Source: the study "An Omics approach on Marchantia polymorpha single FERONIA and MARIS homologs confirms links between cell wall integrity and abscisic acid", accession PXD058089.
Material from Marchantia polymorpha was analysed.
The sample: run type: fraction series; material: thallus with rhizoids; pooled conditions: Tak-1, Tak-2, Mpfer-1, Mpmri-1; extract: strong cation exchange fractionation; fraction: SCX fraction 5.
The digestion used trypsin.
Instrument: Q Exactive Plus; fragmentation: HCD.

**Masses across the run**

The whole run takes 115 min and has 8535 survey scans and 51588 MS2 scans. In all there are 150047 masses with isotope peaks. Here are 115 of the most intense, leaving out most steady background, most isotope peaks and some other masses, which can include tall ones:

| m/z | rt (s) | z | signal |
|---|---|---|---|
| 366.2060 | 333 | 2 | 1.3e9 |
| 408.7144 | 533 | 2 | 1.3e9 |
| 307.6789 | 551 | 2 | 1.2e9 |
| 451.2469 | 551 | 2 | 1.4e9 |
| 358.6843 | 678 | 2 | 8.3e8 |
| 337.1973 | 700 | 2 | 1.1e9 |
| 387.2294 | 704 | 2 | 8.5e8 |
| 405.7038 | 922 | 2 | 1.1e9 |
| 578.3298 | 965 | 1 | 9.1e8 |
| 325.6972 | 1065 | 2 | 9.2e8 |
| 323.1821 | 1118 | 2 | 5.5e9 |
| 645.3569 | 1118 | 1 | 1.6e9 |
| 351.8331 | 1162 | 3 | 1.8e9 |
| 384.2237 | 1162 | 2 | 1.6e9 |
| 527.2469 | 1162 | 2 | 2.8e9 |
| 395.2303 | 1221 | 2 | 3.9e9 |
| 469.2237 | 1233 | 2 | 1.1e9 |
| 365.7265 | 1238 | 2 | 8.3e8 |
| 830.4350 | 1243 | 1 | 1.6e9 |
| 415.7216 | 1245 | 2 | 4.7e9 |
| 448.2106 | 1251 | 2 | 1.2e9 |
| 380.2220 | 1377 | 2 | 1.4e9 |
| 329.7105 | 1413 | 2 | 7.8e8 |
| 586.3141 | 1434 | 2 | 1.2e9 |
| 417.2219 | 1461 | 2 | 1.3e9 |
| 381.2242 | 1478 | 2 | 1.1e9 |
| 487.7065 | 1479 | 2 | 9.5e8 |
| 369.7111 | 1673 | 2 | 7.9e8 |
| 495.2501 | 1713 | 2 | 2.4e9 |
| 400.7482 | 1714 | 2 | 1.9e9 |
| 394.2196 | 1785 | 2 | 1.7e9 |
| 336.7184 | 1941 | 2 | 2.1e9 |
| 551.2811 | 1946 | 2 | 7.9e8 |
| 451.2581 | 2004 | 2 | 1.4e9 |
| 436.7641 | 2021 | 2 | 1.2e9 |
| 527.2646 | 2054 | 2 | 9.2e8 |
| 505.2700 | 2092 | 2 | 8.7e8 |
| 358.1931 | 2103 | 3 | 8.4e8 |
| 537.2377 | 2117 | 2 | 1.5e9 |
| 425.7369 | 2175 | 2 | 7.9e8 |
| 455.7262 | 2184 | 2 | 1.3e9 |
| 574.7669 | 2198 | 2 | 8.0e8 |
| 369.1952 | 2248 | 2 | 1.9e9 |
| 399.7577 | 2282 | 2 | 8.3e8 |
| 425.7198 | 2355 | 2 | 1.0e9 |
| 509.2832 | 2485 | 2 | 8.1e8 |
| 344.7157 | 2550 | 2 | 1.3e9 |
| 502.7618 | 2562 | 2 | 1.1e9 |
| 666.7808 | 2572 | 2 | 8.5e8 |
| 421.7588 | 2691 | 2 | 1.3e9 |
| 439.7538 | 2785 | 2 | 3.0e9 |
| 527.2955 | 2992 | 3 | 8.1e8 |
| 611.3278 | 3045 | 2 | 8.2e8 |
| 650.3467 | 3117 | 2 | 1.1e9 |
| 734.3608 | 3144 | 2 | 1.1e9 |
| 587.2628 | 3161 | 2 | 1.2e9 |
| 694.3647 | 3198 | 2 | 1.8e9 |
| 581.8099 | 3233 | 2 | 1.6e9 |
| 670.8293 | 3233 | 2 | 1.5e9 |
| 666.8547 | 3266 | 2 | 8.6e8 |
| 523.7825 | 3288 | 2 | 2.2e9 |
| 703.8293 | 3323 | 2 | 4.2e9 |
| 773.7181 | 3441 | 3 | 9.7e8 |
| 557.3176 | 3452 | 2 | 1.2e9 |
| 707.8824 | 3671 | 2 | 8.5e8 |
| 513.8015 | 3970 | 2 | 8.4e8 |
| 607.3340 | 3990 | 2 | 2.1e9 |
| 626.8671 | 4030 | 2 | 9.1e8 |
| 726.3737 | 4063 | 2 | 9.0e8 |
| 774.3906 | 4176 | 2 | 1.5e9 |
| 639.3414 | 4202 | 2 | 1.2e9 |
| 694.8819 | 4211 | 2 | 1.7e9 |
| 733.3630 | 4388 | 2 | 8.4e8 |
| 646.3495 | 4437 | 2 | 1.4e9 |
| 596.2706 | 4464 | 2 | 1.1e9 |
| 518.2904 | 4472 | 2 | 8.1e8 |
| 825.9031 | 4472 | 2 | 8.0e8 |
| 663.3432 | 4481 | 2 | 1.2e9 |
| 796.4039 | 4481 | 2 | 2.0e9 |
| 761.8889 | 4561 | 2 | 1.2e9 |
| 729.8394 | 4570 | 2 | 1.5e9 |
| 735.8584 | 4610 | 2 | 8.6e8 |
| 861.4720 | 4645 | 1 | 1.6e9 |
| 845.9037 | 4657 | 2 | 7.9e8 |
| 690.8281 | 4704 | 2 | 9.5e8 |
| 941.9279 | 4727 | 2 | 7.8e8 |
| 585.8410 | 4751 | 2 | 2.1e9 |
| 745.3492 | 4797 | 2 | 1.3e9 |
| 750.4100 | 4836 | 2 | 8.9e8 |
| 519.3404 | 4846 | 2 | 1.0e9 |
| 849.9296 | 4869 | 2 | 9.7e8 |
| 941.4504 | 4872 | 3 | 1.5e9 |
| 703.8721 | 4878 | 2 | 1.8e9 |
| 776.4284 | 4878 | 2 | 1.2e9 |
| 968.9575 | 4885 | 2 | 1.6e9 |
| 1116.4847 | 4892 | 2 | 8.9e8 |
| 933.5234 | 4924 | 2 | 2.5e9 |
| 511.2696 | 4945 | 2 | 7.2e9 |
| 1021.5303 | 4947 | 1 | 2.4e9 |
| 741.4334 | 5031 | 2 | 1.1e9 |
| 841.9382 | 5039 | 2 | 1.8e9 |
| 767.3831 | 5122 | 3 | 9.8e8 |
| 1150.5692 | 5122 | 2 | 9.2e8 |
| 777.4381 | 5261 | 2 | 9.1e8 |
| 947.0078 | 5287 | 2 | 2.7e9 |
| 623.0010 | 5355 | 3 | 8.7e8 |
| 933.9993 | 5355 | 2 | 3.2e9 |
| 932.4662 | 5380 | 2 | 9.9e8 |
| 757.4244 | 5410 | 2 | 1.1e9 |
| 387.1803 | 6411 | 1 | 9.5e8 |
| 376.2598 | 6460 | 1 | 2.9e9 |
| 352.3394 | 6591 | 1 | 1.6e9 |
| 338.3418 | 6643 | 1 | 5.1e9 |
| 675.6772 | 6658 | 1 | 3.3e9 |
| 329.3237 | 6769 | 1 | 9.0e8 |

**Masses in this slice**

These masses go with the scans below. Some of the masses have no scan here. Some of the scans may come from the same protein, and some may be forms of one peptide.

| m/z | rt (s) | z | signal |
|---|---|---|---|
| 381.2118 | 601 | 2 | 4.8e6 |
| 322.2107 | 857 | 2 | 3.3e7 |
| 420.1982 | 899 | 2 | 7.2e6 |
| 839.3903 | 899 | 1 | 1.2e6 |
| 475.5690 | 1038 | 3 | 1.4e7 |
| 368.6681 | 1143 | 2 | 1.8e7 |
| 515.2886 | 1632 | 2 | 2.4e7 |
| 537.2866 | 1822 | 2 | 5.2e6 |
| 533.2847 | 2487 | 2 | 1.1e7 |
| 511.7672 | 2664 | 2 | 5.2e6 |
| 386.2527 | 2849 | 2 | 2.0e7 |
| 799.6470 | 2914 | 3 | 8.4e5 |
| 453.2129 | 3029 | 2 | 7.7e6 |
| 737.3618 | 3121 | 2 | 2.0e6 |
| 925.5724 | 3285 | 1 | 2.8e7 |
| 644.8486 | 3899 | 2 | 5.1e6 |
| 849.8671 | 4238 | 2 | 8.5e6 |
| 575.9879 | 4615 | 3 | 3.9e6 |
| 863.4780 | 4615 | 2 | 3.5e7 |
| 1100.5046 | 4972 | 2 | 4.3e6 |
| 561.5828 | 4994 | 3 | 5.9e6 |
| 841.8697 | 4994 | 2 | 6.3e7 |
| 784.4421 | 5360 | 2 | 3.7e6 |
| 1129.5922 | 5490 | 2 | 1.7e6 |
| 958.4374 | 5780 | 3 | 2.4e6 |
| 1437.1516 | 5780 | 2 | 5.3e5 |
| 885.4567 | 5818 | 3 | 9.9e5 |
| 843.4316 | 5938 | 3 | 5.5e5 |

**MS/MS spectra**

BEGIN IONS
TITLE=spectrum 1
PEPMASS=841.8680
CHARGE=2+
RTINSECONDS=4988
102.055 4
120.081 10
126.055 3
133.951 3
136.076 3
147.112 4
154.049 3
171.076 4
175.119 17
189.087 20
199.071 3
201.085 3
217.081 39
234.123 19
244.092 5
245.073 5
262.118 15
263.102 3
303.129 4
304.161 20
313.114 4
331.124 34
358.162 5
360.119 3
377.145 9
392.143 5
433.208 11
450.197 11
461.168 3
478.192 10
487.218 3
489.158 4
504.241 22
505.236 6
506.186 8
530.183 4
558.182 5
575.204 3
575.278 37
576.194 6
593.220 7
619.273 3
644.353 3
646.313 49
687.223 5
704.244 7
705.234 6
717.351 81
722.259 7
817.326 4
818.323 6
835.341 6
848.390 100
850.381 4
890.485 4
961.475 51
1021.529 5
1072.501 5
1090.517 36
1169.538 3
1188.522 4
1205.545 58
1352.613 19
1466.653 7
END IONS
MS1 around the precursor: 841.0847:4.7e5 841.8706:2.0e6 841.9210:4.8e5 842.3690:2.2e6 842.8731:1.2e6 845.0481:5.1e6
First choice: SENFDELMAAAAEER, confident, 99%
Protein: DNA/RNA-binding protein Alba-like domain-containing protein (AXG93_1660s1310, A0A176VSQ9)
Peak annotations:
175.119  y1
304.161  y2
433.208  y3
504.241  y4
575.278  y5
646.313  y6
717.351  y7
848.390  y8
961.475  y9
1090.517  y10
1205.545  y11
1352.613  y12
1466.653  y13
217.081  b2
331.124  b3
478.192  b4
593.220  b5
722.259  b6
835.341  b7
487.218  y4-NH3
1072.501  y10-H2O
1188.522  y11-NH3
199.071  b2-H2O
313.114  b3-H2O
461.168  b4-NH3
575.204  b5-H2O
576.194  b5-NH3
704.244  b6-H2O
705.234  b6-NH3
817.326  b7-H2O
818.323  b7-NH3
189.087  a2
303.129  a3
450.197  a4
201.085  int. AE
234.123  int. NF-CO
244.092  int. EN
262.118  int. NF
263.102  int. FD
358.162  int. DEL
377.145  int. NFD
392.143  int. FDE
506.186  int. ENFD
102.055  immonium E
120.081  immonium F

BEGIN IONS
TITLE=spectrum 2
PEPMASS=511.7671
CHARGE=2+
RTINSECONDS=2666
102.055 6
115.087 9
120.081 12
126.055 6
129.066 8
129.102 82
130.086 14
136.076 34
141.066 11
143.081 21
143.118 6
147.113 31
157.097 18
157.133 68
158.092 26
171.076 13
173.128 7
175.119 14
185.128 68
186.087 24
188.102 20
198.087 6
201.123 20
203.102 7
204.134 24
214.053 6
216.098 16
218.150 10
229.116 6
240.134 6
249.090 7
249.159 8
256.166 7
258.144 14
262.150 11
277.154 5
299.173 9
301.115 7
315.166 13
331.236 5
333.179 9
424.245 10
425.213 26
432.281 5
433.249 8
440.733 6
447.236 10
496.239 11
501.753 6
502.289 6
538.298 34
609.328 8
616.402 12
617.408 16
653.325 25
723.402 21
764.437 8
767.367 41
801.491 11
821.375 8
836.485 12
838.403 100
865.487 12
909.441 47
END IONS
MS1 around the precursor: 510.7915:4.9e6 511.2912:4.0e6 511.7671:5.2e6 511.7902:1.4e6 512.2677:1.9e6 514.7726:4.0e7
First choice: LAANDLYSR, confident, 99%
Protein: Protein kinase domain-containing protein (AXG93_4193s1150, A0A176W5I3)
Peak annotations:
175.119  y1
262.150  y2
425.213  y3
538.298  y4
653.325  y5
767.367  y6
838.403  y7
909.441  y8
185.128  b2
256.166  b3
158.092  y1-NH3
821.375  y7-NH3
157.133  a2
115.087  int. AA-CO
143.081  int. AA
201.123  int. DL-CO
229.116  int. DL
249.159  int. LY-CO
277.154  int. LY
301.115  int. AND
136.076  immonium Y
Likely interfering peptide: NALYQATIK, 2+, precursor 511.29. Ions: y1 147.113, b2 186.087, b3 299.173, y4 432.281, y6 723.402, y7 836.485

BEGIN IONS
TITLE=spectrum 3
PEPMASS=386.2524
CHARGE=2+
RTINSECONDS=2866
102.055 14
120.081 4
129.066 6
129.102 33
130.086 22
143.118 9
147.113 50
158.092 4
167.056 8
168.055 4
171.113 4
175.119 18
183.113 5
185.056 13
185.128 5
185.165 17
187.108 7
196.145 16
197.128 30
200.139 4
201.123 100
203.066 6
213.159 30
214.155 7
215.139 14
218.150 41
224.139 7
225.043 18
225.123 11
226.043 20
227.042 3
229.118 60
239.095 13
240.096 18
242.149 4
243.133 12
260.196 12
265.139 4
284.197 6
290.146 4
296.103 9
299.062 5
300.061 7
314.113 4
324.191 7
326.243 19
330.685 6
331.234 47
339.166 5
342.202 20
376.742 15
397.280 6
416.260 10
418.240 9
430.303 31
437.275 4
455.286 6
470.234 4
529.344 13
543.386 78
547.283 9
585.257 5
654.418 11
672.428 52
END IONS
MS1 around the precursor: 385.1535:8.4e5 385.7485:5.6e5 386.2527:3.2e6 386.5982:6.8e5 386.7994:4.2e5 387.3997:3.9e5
First choice: VEIVLAK, probable, 95%
Protein: DNA/RNA-binding protein Alba-like domain-containing protein (AXG93_1660s1310, A0A176VSQ9)
Peak annotations:
147.113  y1
218.150  y2
331.234  y3
430.303  y4
543.386  y5
672.428  y6
229.118  b2
342.202  b3
129.102  y1-H2O
130.086  y1-NH3
200.139  y2-H2O
654.418  y6-H2O
324.191  b3-H2O
201.123  a2
185.128  int. LA
185.165  int. IV-CO
213.159  int. IV
215.139  int. EI-CO
225.123  int. EI-H2O
243.133  int. EI
284.197  int. VLA
326.243  int. IVL
397.280  int. IVLA
455.286  int. EIVL
102.055  immonium E

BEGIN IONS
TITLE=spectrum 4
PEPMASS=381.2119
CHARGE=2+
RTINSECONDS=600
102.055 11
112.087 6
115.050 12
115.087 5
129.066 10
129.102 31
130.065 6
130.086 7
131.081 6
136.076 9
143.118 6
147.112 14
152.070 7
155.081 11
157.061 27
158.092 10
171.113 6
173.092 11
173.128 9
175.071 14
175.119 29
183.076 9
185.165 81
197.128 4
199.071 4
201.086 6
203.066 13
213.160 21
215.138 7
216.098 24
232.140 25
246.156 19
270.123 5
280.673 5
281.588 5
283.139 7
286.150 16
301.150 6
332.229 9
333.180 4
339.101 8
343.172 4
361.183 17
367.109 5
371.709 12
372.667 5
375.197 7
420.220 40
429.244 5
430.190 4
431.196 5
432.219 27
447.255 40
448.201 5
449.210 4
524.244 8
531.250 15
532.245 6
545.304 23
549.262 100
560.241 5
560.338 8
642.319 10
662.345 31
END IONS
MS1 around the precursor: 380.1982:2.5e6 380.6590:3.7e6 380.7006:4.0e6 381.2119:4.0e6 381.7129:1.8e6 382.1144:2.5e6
First choice: VLSSEAR, possible, 45%; alternatively VLEGTSR, unlikely, 35%
Another sequence also explains some of the peaks.
Protein: Uncharacterized protein (Mp_4g02860, A0AAF6B5N4), if the peptide is right
Peak annotations (top candidate):
175.119  y1
246.156  y2
375.197  y3
549.262  y5
662.345  y6
213.160  b2
158.092  y1-NH3
531.250  y5-H2O
185.165  a2
102.055  immonium E
112.087  immonium R-NH3

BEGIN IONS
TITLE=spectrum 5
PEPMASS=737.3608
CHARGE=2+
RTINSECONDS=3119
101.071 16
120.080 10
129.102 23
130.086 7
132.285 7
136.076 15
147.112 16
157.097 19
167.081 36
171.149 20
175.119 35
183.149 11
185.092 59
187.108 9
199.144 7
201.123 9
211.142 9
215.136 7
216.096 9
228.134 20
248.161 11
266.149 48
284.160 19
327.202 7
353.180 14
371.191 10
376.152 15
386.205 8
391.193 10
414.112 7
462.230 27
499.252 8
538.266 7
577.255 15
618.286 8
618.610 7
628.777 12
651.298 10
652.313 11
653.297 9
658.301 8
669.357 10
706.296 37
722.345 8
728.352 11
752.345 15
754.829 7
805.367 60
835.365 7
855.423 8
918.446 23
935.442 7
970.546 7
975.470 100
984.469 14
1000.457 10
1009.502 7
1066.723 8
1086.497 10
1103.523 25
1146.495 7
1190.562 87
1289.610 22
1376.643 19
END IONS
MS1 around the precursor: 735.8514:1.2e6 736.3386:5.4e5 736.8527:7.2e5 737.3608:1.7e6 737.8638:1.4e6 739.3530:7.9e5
First choice: PSVSQGIVEDASER, confident, 99%
Protein: Protein kinase domain-containing protein (AXG93_4193s1150, A0A176W5I3)
Peak annotations:
175.119  y1
391.193  y3
462.230  y4
577.255  y5
706.296  y6
805.367  y7
918.446  y8
975.470  y9
1103.523  y10
1190.562  y11
1376.643  y13
185.092  b2
284.160  b3
371.191  b4
499.252  b5
669.357  b7
1086.497  y10-NH3
167.081  b2-H2O
266.149  b3-H2O
353.180  b4-H2O
538.266  b6-H2O
157.097  a2
728.352  prec-H2O++
187.108  int. SV
216.096  int. SQ
386.205  int. SQGI
101.071  immonium Q

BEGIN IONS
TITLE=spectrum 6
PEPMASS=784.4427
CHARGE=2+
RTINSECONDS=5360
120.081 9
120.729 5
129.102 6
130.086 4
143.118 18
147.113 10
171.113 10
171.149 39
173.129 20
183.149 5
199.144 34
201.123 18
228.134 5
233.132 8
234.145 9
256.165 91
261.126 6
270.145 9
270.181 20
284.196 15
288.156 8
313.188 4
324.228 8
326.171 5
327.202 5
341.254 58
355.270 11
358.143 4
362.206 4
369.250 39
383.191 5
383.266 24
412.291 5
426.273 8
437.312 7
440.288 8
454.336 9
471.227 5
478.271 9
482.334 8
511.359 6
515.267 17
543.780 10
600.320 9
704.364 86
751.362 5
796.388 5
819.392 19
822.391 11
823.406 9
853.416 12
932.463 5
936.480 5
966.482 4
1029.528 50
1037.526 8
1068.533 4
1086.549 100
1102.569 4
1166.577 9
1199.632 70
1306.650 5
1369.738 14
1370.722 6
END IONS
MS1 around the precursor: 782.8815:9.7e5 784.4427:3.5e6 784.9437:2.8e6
First choice: VVGILGPIDPEMLSK, confident, 99%
Protein: Protein kinase domain-containing protein (AXG93_4193s1150, A0A176W5I3)
Peak annotations:
147.113  y1
234.145  y2
478.271  y4
704.364  y6
819.392  y7
1029.528  y9
515.267  y9++
1086.549  y10
543.780  y10++
1199.632  y11
600.320  y11++
1369.738  y13
199.144  b2
256.165  b3
369.250  b4
482.334  b5
129.102  y1-H2O
130.086  y1-NH3
1068.533  y10-H2O
171.149  a2
341.254  a4
454.336  a5
143.118  int. GI-CO
171.113  int. GI
173.129  int. LS-CO
201.123  int. LS
270.181  int. VGI
284.196  int. GIL
326.171  int. PID
358.143  int. PEM
383.191  int. GPID
383.266  int. VGIL
471.227  int. PEML

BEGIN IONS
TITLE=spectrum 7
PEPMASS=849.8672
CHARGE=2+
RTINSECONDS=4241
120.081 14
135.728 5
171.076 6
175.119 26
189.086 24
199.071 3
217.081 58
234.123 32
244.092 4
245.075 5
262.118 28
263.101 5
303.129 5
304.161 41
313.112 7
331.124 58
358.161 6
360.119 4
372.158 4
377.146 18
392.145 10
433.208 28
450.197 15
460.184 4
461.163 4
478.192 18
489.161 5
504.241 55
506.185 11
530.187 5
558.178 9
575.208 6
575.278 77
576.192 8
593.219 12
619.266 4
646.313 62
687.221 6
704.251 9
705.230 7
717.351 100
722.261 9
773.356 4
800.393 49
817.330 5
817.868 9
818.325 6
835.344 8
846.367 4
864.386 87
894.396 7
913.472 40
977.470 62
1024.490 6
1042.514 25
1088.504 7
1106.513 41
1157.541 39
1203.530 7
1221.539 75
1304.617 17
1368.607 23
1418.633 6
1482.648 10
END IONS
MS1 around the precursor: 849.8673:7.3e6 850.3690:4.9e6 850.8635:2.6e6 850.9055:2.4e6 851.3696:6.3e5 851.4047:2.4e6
Compared with scan 1, the neutral mass is about 16.00 Da heavier. Shared peaks include scan 1's b7, y1, y2, y3, y4, y5, y6 and y7. Moved by the same mass: scan 1's y8 to 864.386, y9 to 977.470, y10 to 1106.513, y11 to 1221.539, y12 to 1368.607.
First choice: SENFDELM(ox)AAAAEER, confident, 99%
Protein: DNA/RNA-binding protein Alba-like domain-containing protein (AXG93_1660s1310, A0A176VSQ9)
Peak annotations:
175.119  y1
304.161  y2
433.208  y3
504.241  y4
575.278  y5
646.313  y6
717.351  y7
864.386  y8
977.470  y9
1106.513  y10
1221.539  y11
1368.607  y12
1482.648  y13
217.081  b2
331.124  b3
478.192  b4
593.219  b5
722.261  b6
835.344  b7
800.393  y8-CH4SO
913.472  y9-CH4SO
1042.514  y10-CH4SO
1088.504  y10-H2O
1157.541  y11-CH4SO
1203.530  y11-H2O
1304.617  y12-CH4SO
199.071  b2-H2O
313.112  b3-H2O
460.184  b4-H2O
461.163  b4-NH3
575.208  b5-H2O
576.192  b5-NH3
704.251  b6-H2O
705.230  b6-NH3
817.330  b7-H2O
818.325  b7-NH3
189.086  a2
303.129  a3
450.197  a4
817.868  prec-CH4SO++
234.123  int. NF-CO
244.092  int. EN
245.075  int. DE
262.118  int. NF
263.101  int. FD
358.161  int. DEL
377.146  int. NFD
392.145  int. FDE
506.185  int. ENFD
120.081  immonium F

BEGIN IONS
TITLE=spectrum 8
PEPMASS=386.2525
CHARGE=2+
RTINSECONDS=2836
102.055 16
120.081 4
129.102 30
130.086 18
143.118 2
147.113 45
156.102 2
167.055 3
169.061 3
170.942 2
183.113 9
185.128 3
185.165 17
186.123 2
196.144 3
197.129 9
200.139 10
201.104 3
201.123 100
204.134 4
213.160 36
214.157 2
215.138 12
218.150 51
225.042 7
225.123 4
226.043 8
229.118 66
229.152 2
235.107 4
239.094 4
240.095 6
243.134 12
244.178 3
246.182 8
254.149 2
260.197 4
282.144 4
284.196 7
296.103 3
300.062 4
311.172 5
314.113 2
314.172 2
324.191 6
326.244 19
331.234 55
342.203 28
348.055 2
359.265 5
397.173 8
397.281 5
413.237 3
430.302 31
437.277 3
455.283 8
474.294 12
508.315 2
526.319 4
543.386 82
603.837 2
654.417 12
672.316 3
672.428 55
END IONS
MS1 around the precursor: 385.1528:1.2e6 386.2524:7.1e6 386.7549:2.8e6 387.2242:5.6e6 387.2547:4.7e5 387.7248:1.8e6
The same precursor as scan 3. The peaks in common include that scan's b2, b3, y1, y2, y3, y4, y5 and y6.
First choice: VEIVLAK, probable, 95%
Protein: DNA/RNA-binding protein Alba-like domain-containing protein (AXG93_1660s1310, A0A176VSQ9)
Peak annotations:
147.113  y1
218.150  y2
331.234  y3
430.302  y4
543.386  y5
672.428  y6
229.118  b2
342.203  b3
129.102  y1-H2O
130.086  y1-NH3
200.139  y2-H2O
654.417  y6-H2O
324.191  b3-H2O
201.123  a2
185.128  int. LA
185.165  int. IV-CO
213.160  int. IV
215.138  int. EI-CO
225.123  int. EI-H2O
243.134  int. EI
284.196  int. VLA
326.244  int. IVL
397.281  int. IVLA
455.283  int. EIVL
102.055  immonium E

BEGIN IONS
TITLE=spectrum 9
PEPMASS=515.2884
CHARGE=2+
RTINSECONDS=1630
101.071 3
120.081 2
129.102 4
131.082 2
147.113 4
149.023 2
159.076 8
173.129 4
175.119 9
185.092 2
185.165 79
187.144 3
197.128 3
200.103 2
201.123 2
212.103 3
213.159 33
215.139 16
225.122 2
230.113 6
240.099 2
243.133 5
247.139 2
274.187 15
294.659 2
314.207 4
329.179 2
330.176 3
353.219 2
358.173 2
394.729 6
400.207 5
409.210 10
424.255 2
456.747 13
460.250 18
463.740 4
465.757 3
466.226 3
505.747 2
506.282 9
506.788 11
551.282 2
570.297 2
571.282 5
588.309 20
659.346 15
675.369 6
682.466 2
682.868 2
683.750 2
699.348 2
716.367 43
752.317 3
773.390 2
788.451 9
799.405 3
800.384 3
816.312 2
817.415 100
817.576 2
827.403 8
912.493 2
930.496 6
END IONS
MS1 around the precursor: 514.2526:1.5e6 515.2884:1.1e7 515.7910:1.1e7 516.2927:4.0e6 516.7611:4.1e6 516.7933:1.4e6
First choice: VLTGAQGEVR, confident, 99%
Protein: Plant heme peroxidase family profile domain-containing protein (AXG93_40s1040, A0A176WBW4)
Peak annotations:
175.119  y1
274.187  y2
460.250  y4
588.309  y5
294.659  y5++
659.346  y6
330.176  y6++
716.367  y7
817.415  y8
409.210  y8++
930.496  y9
465.757  y9++
213.159  b2
314.207  b3
570.297  y5-H2O
571.282  y5-NH3
799.405  y8-H2O
800.384  y8-NH3
400.207  y8-H2O++
912.493  y9-H2O
456.747  y9-H2O++
353.219  b4-H2O
424.255  b5-H2O
185.165  a2
506.282  prec-H2O++
131.082  int. TG-CO
159.076  int. TG
187.144  int. LT-CO
197.128  int. LT-H2O
200.103  int. AQ
212.103  int. TGA-H2O
215.139  int. LT
230.113  int. TGA
358.173  int. TGAQ
101.071  immonium Q
506.788  prec-H2O++ iso1

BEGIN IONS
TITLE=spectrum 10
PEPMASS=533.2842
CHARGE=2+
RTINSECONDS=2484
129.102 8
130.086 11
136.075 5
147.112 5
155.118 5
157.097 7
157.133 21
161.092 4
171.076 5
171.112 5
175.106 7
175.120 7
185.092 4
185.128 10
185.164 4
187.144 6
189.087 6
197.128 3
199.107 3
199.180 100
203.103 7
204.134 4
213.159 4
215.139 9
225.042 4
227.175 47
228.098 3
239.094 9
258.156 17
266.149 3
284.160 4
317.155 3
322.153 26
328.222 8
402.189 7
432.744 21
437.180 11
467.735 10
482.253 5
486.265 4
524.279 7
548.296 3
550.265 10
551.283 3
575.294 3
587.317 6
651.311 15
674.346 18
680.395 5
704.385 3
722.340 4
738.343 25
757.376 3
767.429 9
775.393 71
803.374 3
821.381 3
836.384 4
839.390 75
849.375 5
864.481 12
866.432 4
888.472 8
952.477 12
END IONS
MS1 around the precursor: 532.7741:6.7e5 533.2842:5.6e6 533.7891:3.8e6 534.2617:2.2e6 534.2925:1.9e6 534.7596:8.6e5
First choice: ILTSTIDM(ox)R, confident, 99%
Protein: DNA/RNA-binding protein Alba-like domain-containing protein (AXG93_1660s1310, A0A176VSQ9)
Peak annotations:
175.120  y1
322.153  y2
437.180  y3
550.265  y4
651.311  y5
738.343  y6
839.390  y7
952.477  y8
227.175  b2
328.222  b3
258.156  y2-CH4SO
486.265  y4-CH4SO
587.317  y5-CH4SO
317.155  y5-H2O++
674.346  y6-CH4SO
775.393  y7-CH4SO
821.381  y7-H2O
888.472  y8-CH4SO
467.735  y8-H2O++
199.180  a2
524.279  prec-H2O++
161.092  int. TS-CO
171.076  int. TS-H2O
187.144  int. LT-CO
189.087  int. TS
197.128  int. LT-H2O
215.139  int. LT

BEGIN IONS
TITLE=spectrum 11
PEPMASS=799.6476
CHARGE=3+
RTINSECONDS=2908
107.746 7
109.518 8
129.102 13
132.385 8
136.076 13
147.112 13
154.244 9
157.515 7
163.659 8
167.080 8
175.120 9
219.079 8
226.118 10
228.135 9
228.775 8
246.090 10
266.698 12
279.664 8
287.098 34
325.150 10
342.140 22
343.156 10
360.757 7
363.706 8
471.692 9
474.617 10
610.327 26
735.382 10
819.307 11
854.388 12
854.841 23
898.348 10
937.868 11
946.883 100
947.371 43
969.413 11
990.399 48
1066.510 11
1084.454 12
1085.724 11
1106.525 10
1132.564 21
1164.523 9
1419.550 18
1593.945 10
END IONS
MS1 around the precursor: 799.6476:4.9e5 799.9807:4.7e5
First choice: GDNMSPSASMGYDDDEDGSYRK, confident, 99%
Protein: ZFPL1-like U-box domain-containing protein (AXG93_2415s1100, A0A176VVY9)
Peak annotations:
147.112  y1
610.327  y5
854.388  y7
969.413  y8
1084.454  y9
1419.550  y12
819.307  y14++
854.841  y15++
898.348  y16++
946.883  y17++
990.399  y18++
287.098  b3
129.102  y1-H2O
937.868  y17-H2O++
219.079  int. MS
246.090  int. NM
136.076  immonium Y

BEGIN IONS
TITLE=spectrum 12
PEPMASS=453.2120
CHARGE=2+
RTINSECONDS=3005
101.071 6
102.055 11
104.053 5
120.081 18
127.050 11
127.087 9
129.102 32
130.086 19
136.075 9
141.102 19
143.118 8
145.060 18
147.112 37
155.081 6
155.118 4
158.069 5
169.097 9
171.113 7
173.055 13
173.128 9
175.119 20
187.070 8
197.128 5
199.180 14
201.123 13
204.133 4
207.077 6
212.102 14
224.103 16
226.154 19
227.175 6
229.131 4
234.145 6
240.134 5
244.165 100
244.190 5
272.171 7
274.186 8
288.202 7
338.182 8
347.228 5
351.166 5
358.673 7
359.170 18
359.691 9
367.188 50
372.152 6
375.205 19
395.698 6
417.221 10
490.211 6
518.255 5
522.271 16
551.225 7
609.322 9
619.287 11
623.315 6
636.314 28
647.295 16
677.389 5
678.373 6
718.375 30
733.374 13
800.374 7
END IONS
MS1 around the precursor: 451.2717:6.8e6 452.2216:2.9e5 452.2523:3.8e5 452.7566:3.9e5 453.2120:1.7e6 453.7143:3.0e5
First choice: DGPNFMPK, confident, 99%
Protein: Bet v I/Major latex protein domain-containing protein (AXG93_698s1070, A0A176VEK5)
Peak annotations:
147.112  y1
244.165  y2
375.205  y3
522.271  y4
636.314  y5
733.374  y6
367.188  y6++
395.698  y7++
173.055  b2
129.102  y1-H2O
130.086  y1-NH3
226.154  y2-H2O
619.287  y5-NH3
358.673  y6-NH3++
145.060  a2
127.087  int. GP-CO
155.081  int. GP
212.102  int. PN
359.170  int. PNF
490.211  int. PNFM
104.053  immonium M
120.081  immonium F

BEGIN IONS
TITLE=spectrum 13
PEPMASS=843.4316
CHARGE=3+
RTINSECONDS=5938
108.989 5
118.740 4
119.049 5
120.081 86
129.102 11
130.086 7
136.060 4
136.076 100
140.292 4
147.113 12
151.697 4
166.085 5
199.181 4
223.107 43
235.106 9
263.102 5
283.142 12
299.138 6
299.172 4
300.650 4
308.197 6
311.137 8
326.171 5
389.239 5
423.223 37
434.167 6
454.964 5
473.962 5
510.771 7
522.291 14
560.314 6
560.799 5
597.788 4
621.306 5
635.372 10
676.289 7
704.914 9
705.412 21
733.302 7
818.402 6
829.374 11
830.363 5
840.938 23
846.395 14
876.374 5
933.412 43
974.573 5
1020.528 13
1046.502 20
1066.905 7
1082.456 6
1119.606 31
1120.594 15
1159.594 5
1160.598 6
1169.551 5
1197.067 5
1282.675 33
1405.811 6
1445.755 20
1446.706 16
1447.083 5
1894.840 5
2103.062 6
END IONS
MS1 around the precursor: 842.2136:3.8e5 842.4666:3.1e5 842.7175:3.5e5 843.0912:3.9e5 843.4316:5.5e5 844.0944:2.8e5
First choice: DFGNIEGLPPLDVILGQDDEIEK at M+2, probable, 90%
Protein: Small ribosomal subunit protein uS9c (AXG93_3437s1000, A0A176W0Q6)
Peak annotations:
147.113  y1
389.239  y3
933.412  y8
1046.502  y9
1159.594  y10
840.938  y15++
263.102  b2
434.167  b4
676.289  b6
733.302  b7
846.395  b8
129.102  y1-H2O
130.086  y1-NH3
621.306  y11-NH3++
829.374  b8-NH3
235.106  a2
818.402  a8
299.172  int. LGQ
308.197  int. LPP
326.171  int. PLD
423.223  int. PPLD
522.291  int. PPLDV
635.372  int. PPLDVI
120.081  immonium F
1160.598  y10 iso1

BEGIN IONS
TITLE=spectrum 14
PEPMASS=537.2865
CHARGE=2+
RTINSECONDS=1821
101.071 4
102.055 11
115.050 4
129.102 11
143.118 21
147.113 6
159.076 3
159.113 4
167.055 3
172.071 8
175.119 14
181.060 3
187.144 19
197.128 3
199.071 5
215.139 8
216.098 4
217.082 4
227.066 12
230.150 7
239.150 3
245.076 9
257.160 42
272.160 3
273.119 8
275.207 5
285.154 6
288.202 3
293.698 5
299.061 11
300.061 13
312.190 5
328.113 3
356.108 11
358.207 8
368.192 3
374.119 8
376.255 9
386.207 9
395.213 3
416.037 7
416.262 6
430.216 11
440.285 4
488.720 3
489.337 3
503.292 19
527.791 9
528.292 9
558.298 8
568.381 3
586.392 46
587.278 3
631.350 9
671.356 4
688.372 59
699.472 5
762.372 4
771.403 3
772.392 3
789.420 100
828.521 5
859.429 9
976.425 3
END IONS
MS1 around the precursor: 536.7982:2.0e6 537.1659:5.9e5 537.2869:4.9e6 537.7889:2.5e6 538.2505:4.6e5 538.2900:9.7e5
First choice: GGGITGQSGALR, confident, 99%
Protein: Small ribosomal subunit protein uS9c (AXG93_3437s1000, A0A176W0Q6)
Peak annotations:
175.119  y1
288.202  y2
416.262  y4
503.292  y5
631.350  y6
688.372  y7
789.420  y8
395.213  y8++
115.050  b2
172.071  b3
285.154  b4
386.207  b5
771.403  y8-H2O
772.392  y8-NH3
368.192  b5-H2O
257.160  a4
358.207  a5
159.076  int. TG
187.144  int. IT-CO
197.128  int. IT-H2O
215.139  int. IT
216.098  int. QS
272.160  int. GIT
273.119  int. GQS
101.071  immonium Q

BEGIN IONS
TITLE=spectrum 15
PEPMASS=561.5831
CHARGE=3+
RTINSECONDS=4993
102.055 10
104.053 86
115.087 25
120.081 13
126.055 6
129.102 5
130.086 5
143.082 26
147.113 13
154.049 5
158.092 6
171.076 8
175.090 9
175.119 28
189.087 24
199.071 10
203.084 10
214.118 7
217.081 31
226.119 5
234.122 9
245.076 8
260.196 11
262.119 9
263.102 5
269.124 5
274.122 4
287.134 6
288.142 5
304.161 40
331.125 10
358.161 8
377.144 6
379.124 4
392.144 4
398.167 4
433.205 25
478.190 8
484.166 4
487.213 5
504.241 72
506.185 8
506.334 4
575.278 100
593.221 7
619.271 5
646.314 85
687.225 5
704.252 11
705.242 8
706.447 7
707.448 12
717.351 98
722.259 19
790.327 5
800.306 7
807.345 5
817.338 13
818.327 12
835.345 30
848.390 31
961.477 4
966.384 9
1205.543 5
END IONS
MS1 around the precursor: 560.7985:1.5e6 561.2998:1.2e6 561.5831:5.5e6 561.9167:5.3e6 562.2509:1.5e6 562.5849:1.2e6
Same neutral mass as scan 1, at another charge and at about the same time. The peaks in common include scan 1's y3, y4, y5, y6, y7, y8, y9 and y11.
First choice: SENFDELMAAAAEER, confident, 99%
Protein: DNA/RNA-binding protein Alba-like domain-containing protein (AXG93_1660s1310, A0A176VSQ9)
Peak annotations:
175.119  y1
304.161  y2
433.205  y3
504.241  y4
575.278  y5
288.142  y5++
646.314  y6
717.351  y7
848.390  y8
961.477  y9
1205.543  y11
217.081  b2
331.125  b3
478.190  b4
593.221  b5
722.259  b6
835.345  b7
966.384  b8
158.092  y1-NH3
287.134  y2-NH3
487.213  y4-NH3
199.071  b2-H2O
704.252  b6-H2O
705.242  b6-NH3
817.338  b7-H2O
818.327  b7-NH3
189.087  a2
807.345  a7
115.087  int. AA-CO
143.082  int. AA
175.090  int. MA-CO
203.084  int. MA
214.118  int. AAA
234.122  int. NF-CO
245.076  int. DE
262.119  int. NF
263.102  int. FD
274.122  int. MAA
358.161  int. DEL
377.144  int. NFD
392.144  int. FDE
506.185  int. ENFD
102.055  immonium E
104.053  immonium M
120.081  immonium F

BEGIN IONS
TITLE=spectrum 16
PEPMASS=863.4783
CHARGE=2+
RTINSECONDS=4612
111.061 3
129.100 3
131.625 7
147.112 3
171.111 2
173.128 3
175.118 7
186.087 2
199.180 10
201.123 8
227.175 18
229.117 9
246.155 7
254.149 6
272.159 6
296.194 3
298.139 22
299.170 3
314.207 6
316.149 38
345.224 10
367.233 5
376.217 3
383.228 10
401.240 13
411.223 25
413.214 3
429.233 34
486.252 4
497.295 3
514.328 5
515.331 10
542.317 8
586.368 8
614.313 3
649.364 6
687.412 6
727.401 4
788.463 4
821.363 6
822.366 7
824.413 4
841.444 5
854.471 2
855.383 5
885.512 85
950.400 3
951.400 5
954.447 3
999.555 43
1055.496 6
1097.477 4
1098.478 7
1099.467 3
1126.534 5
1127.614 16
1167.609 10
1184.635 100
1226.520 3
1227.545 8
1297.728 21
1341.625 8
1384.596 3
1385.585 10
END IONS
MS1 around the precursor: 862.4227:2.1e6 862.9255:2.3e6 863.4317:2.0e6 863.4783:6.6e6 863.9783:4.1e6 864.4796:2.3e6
First choice: IDSLIGQNPTTAGIVAR, confident, 99%
Protein: Plant heme peroxidase family profile domain-containing protein (AXG93_40s1040, A0A176WBW4)
Peak annotations:
175.118  y1
246.155  y2
345.224  y3
515.331  y5
586.368  y6
687.412  y7
788.463  y8
885.512  y9
999.555  y10
1127.614  y11
1184.635  y12
1297.728  y13
649.364  y13++
229.117  b2
316.149  b3
429.233  b4
542.317  b5
727.401  b7
841.444  b8
1167.609  y12-NH3
298.139  b3-H2O
411.223  b4-H2O
824.413  b8-NH3
201.123  a2
401.240  a4
854.471  prec-H2O++
171.111  int. IG
186.087  int. GQ
199.180  int. LI-CO
227.175  int. LI
296.194  int. SLI-H2O
299.170  int. IGQ
314.207  int. SLI
413.214  int. IGQN

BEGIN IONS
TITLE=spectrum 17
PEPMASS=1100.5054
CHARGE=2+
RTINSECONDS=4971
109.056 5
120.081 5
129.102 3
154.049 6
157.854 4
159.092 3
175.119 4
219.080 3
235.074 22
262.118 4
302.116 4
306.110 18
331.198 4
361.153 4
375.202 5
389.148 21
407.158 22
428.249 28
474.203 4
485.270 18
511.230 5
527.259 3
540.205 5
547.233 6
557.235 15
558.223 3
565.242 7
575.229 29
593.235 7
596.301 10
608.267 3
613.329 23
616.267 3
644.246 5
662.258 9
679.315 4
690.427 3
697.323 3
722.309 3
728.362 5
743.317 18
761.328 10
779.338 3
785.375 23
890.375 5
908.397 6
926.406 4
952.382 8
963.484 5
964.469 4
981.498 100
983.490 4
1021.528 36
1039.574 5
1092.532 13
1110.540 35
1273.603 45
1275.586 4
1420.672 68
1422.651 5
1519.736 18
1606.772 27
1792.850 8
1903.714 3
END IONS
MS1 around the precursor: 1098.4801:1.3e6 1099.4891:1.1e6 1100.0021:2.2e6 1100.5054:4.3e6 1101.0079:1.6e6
First choice: SM(ox)ATWSVFYEPVGDQGPPSK at M+1, confident, 99%
Protein: Bet v I/Major latex protein domain-containing protein (AXG93_698s1070, A0A176VEK5)
Peak annotations:
331.198  y3
428.249  y4
485.270  y5
613.329  y6
728.362  y7
785.375  y8
981.498  y10
1110.540  y11
1273.603  y12
1420.672  y13
1519.736  y14
1606.772  y15
1792.850  y16
235.074  b2
306.110  b3
407.158  b4
593.235  b5
779.338  b7
926.406  b8
129.102  y1-H2O
596.301  y6-NH3
963.484  y10-H2O
964.469  y10-NH3
1092.532  y11-H2O
389.148  b4-H2O
575.229  b5-H2O
616.267  b6-CH4SO
662.258  b6-H2O
761.328  b7-H2O
908.397  b8-H2O
565.242  a5
219.080  int. M(ox)A
120.081  immonium F
159.092  immonium W

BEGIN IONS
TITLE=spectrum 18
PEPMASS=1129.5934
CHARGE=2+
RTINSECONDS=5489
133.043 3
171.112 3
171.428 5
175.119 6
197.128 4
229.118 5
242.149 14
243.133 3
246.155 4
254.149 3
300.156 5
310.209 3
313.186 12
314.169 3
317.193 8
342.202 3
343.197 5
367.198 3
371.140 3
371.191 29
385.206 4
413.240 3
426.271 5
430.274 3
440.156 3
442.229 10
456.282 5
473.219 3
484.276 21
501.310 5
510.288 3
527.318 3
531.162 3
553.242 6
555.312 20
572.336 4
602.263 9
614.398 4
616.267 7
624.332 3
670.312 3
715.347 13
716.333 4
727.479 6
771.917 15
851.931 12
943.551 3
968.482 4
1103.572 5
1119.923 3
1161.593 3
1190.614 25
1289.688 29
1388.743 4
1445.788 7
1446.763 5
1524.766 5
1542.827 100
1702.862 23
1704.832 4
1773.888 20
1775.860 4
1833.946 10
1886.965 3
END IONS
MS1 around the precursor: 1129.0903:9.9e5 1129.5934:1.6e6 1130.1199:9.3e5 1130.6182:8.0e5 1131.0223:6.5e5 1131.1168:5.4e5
First choice: AAVEIAC(cam)PGVVSC(cam)TDILALAAR at M+1, possible, 50%; alternatively AAVELAC(cam)PGVVSC(cam)TDILALAAR at M+1, possible, 50%
The sequence fits with Ile and with Leu.
Protein: Plant heme peroxidase family profile domain-containing protein (AXG93_40s1040, A0A176WBW4)
Peak annotations (top candidate):
175.119  y1
246.155  y2
317.193  y3
430.274  y4
501.310  y5
614.398  y6
727.479  y7
943.551  y9
1103.572  y10
1190.614  y11
1289.688  y12
1388.743  y13
1445.788  y14
1542.827  y15
771.917  y15++
1702.862  y16
851.931  y16++
1773.888  y17
1886.965  y18
242.149  b3
371.191  b4
484.276  b5
555.312  b6
715.347  b7
968.482  b10
343.197  a4
456.282  a5
527.318  a6
171.112  int. AV
229.118  int. VE
243.133  int. EI
254.149  int. PGV
300.156  int. AVE
314.169  int. EIA
342.202  int. VEI
413.240  int. AVEI
133.043  immonium C(cam)

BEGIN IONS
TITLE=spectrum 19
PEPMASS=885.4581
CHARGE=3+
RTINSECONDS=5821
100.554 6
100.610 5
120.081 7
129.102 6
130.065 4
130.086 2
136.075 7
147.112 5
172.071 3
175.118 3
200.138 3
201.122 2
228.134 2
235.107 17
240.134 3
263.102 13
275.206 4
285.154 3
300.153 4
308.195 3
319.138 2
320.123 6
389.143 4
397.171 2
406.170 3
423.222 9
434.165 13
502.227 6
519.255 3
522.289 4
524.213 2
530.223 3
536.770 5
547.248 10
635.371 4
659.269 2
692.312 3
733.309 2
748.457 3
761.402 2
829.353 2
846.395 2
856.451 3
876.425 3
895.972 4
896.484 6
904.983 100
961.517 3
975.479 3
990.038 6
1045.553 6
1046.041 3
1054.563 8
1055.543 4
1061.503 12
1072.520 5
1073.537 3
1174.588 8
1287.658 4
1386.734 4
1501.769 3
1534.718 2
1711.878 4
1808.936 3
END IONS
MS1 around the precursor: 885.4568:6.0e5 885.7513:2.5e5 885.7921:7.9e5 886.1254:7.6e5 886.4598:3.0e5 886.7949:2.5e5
First choice: DFGNIEGLPPLDVILGQDDEIEKK, confident, 99%
Protein: Small ribosomal subunit protein uS9c (AXG93_3437s1000, A0A176W0Q6)
Peak annotations:
147.112  y1
275.206  y2
761.402  y6
876.425  y7
1061.503  y9
1174.588  y10
1287.658  y11
1386.734  y12
1501.769  y13
1711.878  y15
856.451  y15++
1808.936  y16
904.983  y16++
961.517  y17++
990.038  y18++
1054.563  y19++
263.102  b2
320.123  b3
434.165  b4
547.248  b5
733.309  b7
846.395  b8
129.102  y1-H2O
130.086  y1-NH3
895.972  y16-H2O++
1045.553  y19-H2O++
1046.041  y19-NH3++
530.223  b5-NH3
659.269  b6-NH3
235.107  a2
406.170  a4
519.255  a5
172.071  int. GN
200.138  int. NI-CO
228.134  int. NI
285.154  int. GNI
300.153  int. IEG
308.195  int. LPP
319.138  int. FGN
423.222  int. PPLD
522.289  int. PPLDV
635.371  int. PPLDVI
120.081  immonium F

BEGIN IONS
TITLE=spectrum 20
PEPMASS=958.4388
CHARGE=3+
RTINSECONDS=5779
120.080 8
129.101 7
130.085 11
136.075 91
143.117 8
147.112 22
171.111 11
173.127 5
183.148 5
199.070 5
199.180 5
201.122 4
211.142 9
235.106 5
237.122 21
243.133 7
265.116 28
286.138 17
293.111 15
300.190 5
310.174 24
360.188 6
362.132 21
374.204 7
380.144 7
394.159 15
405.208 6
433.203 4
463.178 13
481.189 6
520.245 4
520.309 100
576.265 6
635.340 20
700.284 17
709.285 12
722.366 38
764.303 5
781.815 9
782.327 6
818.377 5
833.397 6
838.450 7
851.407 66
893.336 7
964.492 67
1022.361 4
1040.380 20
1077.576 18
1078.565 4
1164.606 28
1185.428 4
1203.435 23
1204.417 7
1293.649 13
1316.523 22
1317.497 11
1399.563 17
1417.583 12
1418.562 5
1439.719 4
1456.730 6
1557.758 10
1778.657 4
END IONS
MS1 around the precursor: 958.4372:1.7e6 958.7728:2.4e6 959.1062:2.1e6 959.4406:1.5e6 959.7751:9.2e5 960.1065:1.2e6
First choice: VADFSDEEM(ox)YITYESLLESDPLYK, confident, 99%
Protein: Bet v I/Major latex protein domain-containing protein (AXG93_698s1070, A0A176VEK5)
Peak annotations:
147.112  y1
310.174  y2
520.309  y4
635.340  y5
722.366  y6
851.407  y7
964.492  y8
1077.576  y9
1164.606  y10
1293.649  y11
1557.758  y13
171.111  b2
286.138  b3
433.203  b4
764.303  b7
1040.380  b9
1203.435  b10
1316.523  b11
1417.583  b12
129.101  y1-H2O
130.085  y1-NH3
833.397  y7-H2O
1022.361  b9-H2O
1185.428  b10-H2O
1399.563  b12-H2O
143.117  a2
405.208  a4
173.127  int. SL-CO
183.148  int. PL-CO
201.122  int. SL
211.142  int. PL
235.106  int. FS
237.122  int. TY-CO
243.133  int. LE
265.116  int. TY
293.111  int. YE
362.132  int. YES-H2O
374.204  int. PLY
380.144  int. YES
394.159  int. TYE
481.189  int. TYES
120.080  immonium F
136.075  immonium Y

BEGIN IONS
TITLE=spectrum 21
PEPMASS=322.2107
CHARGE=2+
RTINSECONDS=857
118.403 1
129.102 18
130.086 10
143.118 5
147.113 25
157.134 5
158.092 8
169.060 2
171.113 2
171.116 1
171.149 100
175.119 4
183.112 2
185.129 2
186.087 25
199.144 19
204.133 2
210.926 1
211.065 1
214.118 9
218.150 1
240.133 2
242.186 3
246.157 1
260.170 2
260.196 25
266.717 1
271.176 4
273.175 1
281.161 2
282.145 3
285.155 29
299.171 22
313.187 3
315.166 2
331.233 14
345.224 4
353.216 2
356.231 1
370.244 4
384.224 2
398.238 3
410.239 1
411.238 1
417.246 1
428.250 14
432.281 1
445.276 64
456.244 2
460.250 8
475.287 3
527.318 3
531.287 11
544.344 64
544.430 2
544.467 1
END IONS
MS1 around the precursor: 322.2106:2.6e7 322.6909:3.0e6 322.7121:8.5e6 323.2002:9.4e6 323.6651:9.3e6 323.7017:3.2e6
First choice: no reliable match

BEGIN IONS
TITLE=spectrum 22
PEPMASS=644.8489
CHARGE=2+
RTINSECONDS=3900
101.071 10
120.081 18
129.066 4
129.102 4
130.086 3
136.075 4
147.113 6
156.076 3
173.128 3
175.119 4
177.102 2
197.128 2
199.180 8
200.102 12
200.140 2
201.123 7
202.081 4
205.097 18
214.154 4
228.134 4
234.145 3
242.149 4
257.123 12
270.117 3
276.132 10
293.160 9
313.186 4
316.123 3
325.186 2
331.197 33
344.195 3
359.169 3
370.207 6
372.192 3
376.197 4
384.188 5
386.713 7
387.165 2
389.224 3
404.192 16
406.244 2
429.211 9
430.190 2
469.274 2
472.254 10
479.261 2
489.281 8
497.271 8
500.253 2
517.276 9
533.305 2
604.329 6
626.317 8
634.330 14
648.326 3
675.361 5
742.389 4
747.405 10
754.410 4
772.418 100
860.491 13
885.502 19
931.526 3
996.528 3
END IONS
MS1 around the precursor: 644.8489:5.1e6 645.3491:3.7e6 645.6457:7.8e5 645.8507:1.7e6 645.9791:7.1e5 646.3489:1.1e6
First choice: FGAQLPAGSALEK, confident, 99%
Protein: Protein kinase domain-containing protein (AXG93_4193s1150, A0A176W5I3)
Peak annotations:
147.113  y1
604.329  y6
675.361  y7
772.418  y8
386.713  y8++
885.502  y9
205.097  b2
276.132  b3
404.192  b4
517.276  b5
742.389  b8
129.102  y1-H2O
130.086  y1-NH3
754.410  y8-H2O
387.165  b4-NH3
500.253  b5-NH3
177.102  a2
376.197  a4
489.281  a5
129.066  int. GA
200.102  int. AQ
214.154  int. QL-CO
242.149  int. QL
257.123  int. GAQ
313.186  int. AQL
370.207  int. GAQL
384.188  int. PAGSA
497.271  int. PAGSAL
101.071  immonium Q
120.081  immonium F

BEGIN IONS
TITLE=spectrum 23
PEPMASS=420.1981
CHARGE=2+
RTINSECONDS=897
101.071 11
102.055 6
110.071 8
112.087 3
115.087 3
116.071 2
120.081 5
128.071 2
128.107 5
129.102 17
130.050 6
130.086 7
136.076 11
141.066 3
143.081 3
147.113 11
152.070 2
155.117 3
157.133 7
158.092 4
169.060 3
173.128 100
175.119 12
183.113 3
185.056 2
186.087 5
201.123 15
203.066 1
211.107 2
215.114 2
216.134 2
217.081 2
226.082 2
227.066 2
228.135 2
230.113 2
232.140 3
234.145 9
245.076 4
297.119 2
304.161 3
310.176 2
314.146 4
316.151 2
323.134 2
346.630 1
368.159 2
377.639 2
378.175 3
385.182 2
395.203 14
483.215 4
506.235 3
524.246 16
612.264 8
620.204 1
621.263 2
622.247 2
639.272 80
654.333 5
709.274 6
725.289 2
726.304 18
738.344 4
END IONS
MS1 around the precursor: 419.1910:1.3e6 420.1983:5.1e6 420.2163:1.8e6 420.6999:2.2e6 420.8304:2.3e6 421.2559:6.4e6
First choice: TVDEYGR, confident, 99%
Protein: Small ribosomal subunit protein uS9c (AXG93_3437s1000, A0A176W0Q6)
Peak annotations:
175.119  y1
232.140  y2
395.203  y3
524.246  y4
639.272  y5
738.344  y6
201.123  b2
316.151  b3
158.092  y1-NH3
215.114  y2-NH3
378.175  y3-NH3
506.235  y4-H2O
621.263  y5-H2O
622.247  y5-NH3
183.113  b2-H2O
173.128  a2
217.081  int. DE-CO
227.066  int. DE-H2O
245.076  int. DE
102.055  immonium E
112.087  immonium R-NH3
136.076  immonium Y

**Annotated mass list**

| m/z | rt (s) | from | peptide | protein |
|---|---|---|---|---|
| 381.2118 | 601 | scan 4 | VLSSEAR (only a guess) | Uncharacterized protein (A0AAF6B5N4), if the peptide is right |
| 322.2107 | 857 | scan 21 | unlabelled | - |
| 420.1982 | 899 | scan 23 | TVDEYGR | Small ribosomal subunit protein uS9c (A0A176W0Q6) |
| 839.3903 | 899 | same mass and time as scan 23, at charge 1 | TVDEYGR | Small ribosomal subunit protein uS9c (A0A176W0Q6) |
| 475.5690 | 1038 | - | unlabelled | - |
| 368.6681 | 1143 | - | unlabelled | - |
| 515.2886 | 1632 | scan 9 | VLTGAQGEVR | Plant heme peroxidase family profile domain-containing protein (A0A176WBW4) |
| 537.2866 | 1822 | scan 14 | GGGITGQSGALR | Small ribosomal subunit protein uS9c (A0A176W0Q6) |
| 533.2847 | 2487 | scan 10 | ILTSTIDM(ox)R | DNA/RNA-binding protein Alba-like domain-containing protein (A0A176VSQ9) |
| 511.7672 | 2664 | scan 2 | LAANDLYSR | Protein kinase domain-containing protein (A0A176W5I3) |
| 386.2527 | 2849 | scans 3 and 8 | VEIVLAK | DNA/RNA-binding protein Alba-like domain-containing protein (A0A176VSQ9) |
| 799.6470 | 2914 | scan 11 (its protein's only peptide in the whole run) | GDNMSPSASMGYDDDEDGSYRK | ZFPL1-like U-box domain-containing protein (A0A176VVY9) (rests on one peptide) |
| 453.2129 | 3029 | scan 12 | DGPNFMPK | Bet v I/Major latex protein domain-containing protein (A0A176VEK5) |
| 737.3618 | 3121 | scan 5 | PSVSQGIVEDASER | Protein kinase domain-containing protein (A0A176W5I3) |
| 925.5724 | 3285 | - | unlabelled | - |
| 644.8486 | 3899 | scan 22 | FGAQLPAGSALEK | Protein kinase domain-containing protein (A0A176W5I3) |
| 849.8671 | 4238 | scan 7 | SENFDELM(ox)AAAAEER | DNA/RNA-binding protein Alba-like domain-containing protein (A0A176VSQ9) |
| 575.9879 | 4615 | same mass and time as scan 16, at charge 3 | IDSLIGQNPTTAGIVAR | Plant heme peroxidase family profile domain-containing protein (A0A176WBW4) |
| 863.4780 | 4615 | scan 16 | IDSLIGQNPTTAGIVAR | Plant heme peroxidase family profile domain-containing protein (A0A176WBW4) |
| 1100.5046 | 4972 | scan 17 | SM(ox)ATWSVFYEPVGDQGPPSK at M+1 | Bet v I/Major latex protein domain-containing protein (A0A176VEK5) |
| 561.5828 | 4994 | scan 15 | SENFDELMAAAAEER | DNA/RNA-binding protein Alba-like domain-containing protein (A0A176VSQ9) |
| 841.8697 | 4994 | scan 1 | SENFDELMAAAAEER | DNA/RNA-binding protein Alba-like domain-containing protein (A0A176VSQ9) |
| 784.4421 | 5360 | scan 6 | VVGILGPIDPEMLSK | Protein kinase domain-containing protein (A0A176W5I3) |
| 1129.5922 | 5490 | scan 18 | AAVEIAC(cam)PGVVSC(cam)TDILALAAR at M+1 (I or L uncertain) | Plant heme peroxidase family profile domain-containing protein (A0A176WBW4) |
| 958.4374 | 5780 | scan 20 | VADFSDEEM(ox)YITYESLLESDPLYK | Bet v I/Major latex protein domain-containing protein (A0A176VEK5) |
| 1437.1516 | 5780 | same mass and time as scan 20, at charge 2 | VADFSDEEM(ox)YITYESLLESDPLYK | Bet v I/Major latex protein domain-containing protein (A0A176VEK5) |
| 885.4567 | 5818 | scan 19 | DFGNIEGLPPLDVILGQDDEIEKK | Small ribosomal subunit protein uS9c (A0A176W0Q6) |
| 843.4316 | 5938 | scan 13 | DFGNIEGLPPLDVILGQDDEIEK at M+2 | Small ribosomal subunit protein uS9c (A0A176W0Q6) |

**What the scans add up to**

- Scans 1, 3, 7, 8, 10 and 15: 3 peptides of DNA/RNA-binding protein Alba-like domain-containing protein (AXG93_1660s1310, A0A176VSQ9). These scans cover residues 86-94 and 107-128 of its 138 residues.
- Scans 2, 5, 6 and 22: 4 peptides of Protein kinase domain-containing protein (AXG93_4193s1150, A0A176W5I3). These scans cover residues 140-152, 548-561, 675-683 and 1295-1309 of its 1463 residues.
- Scans 9, 16 and 18: 3 peptides of Plant heme peroxidase family profile domain-containing protein (AXG93_40s1040, A0A176WBW4). These scans cover residues 176-197, 405-421 and 445-454 of its 461 residues.
- Scans 12, 17 and 20: 3 peptides of Bet v I/Major latex protein domain-containing protein (AXG93_698s1070, A0A176VEK5). These scans cover residues 24-31, 72-95 and 112-131 of its 163 residues.
- Scans 13, 14, 19 and 23: 4 peptides of Small ribosomal subunit protein uS9c (AXG93_3437s1000, A0A176W0Q6). These scans cover residues 113-136, 157-163 and 227-238 of its 288 residues.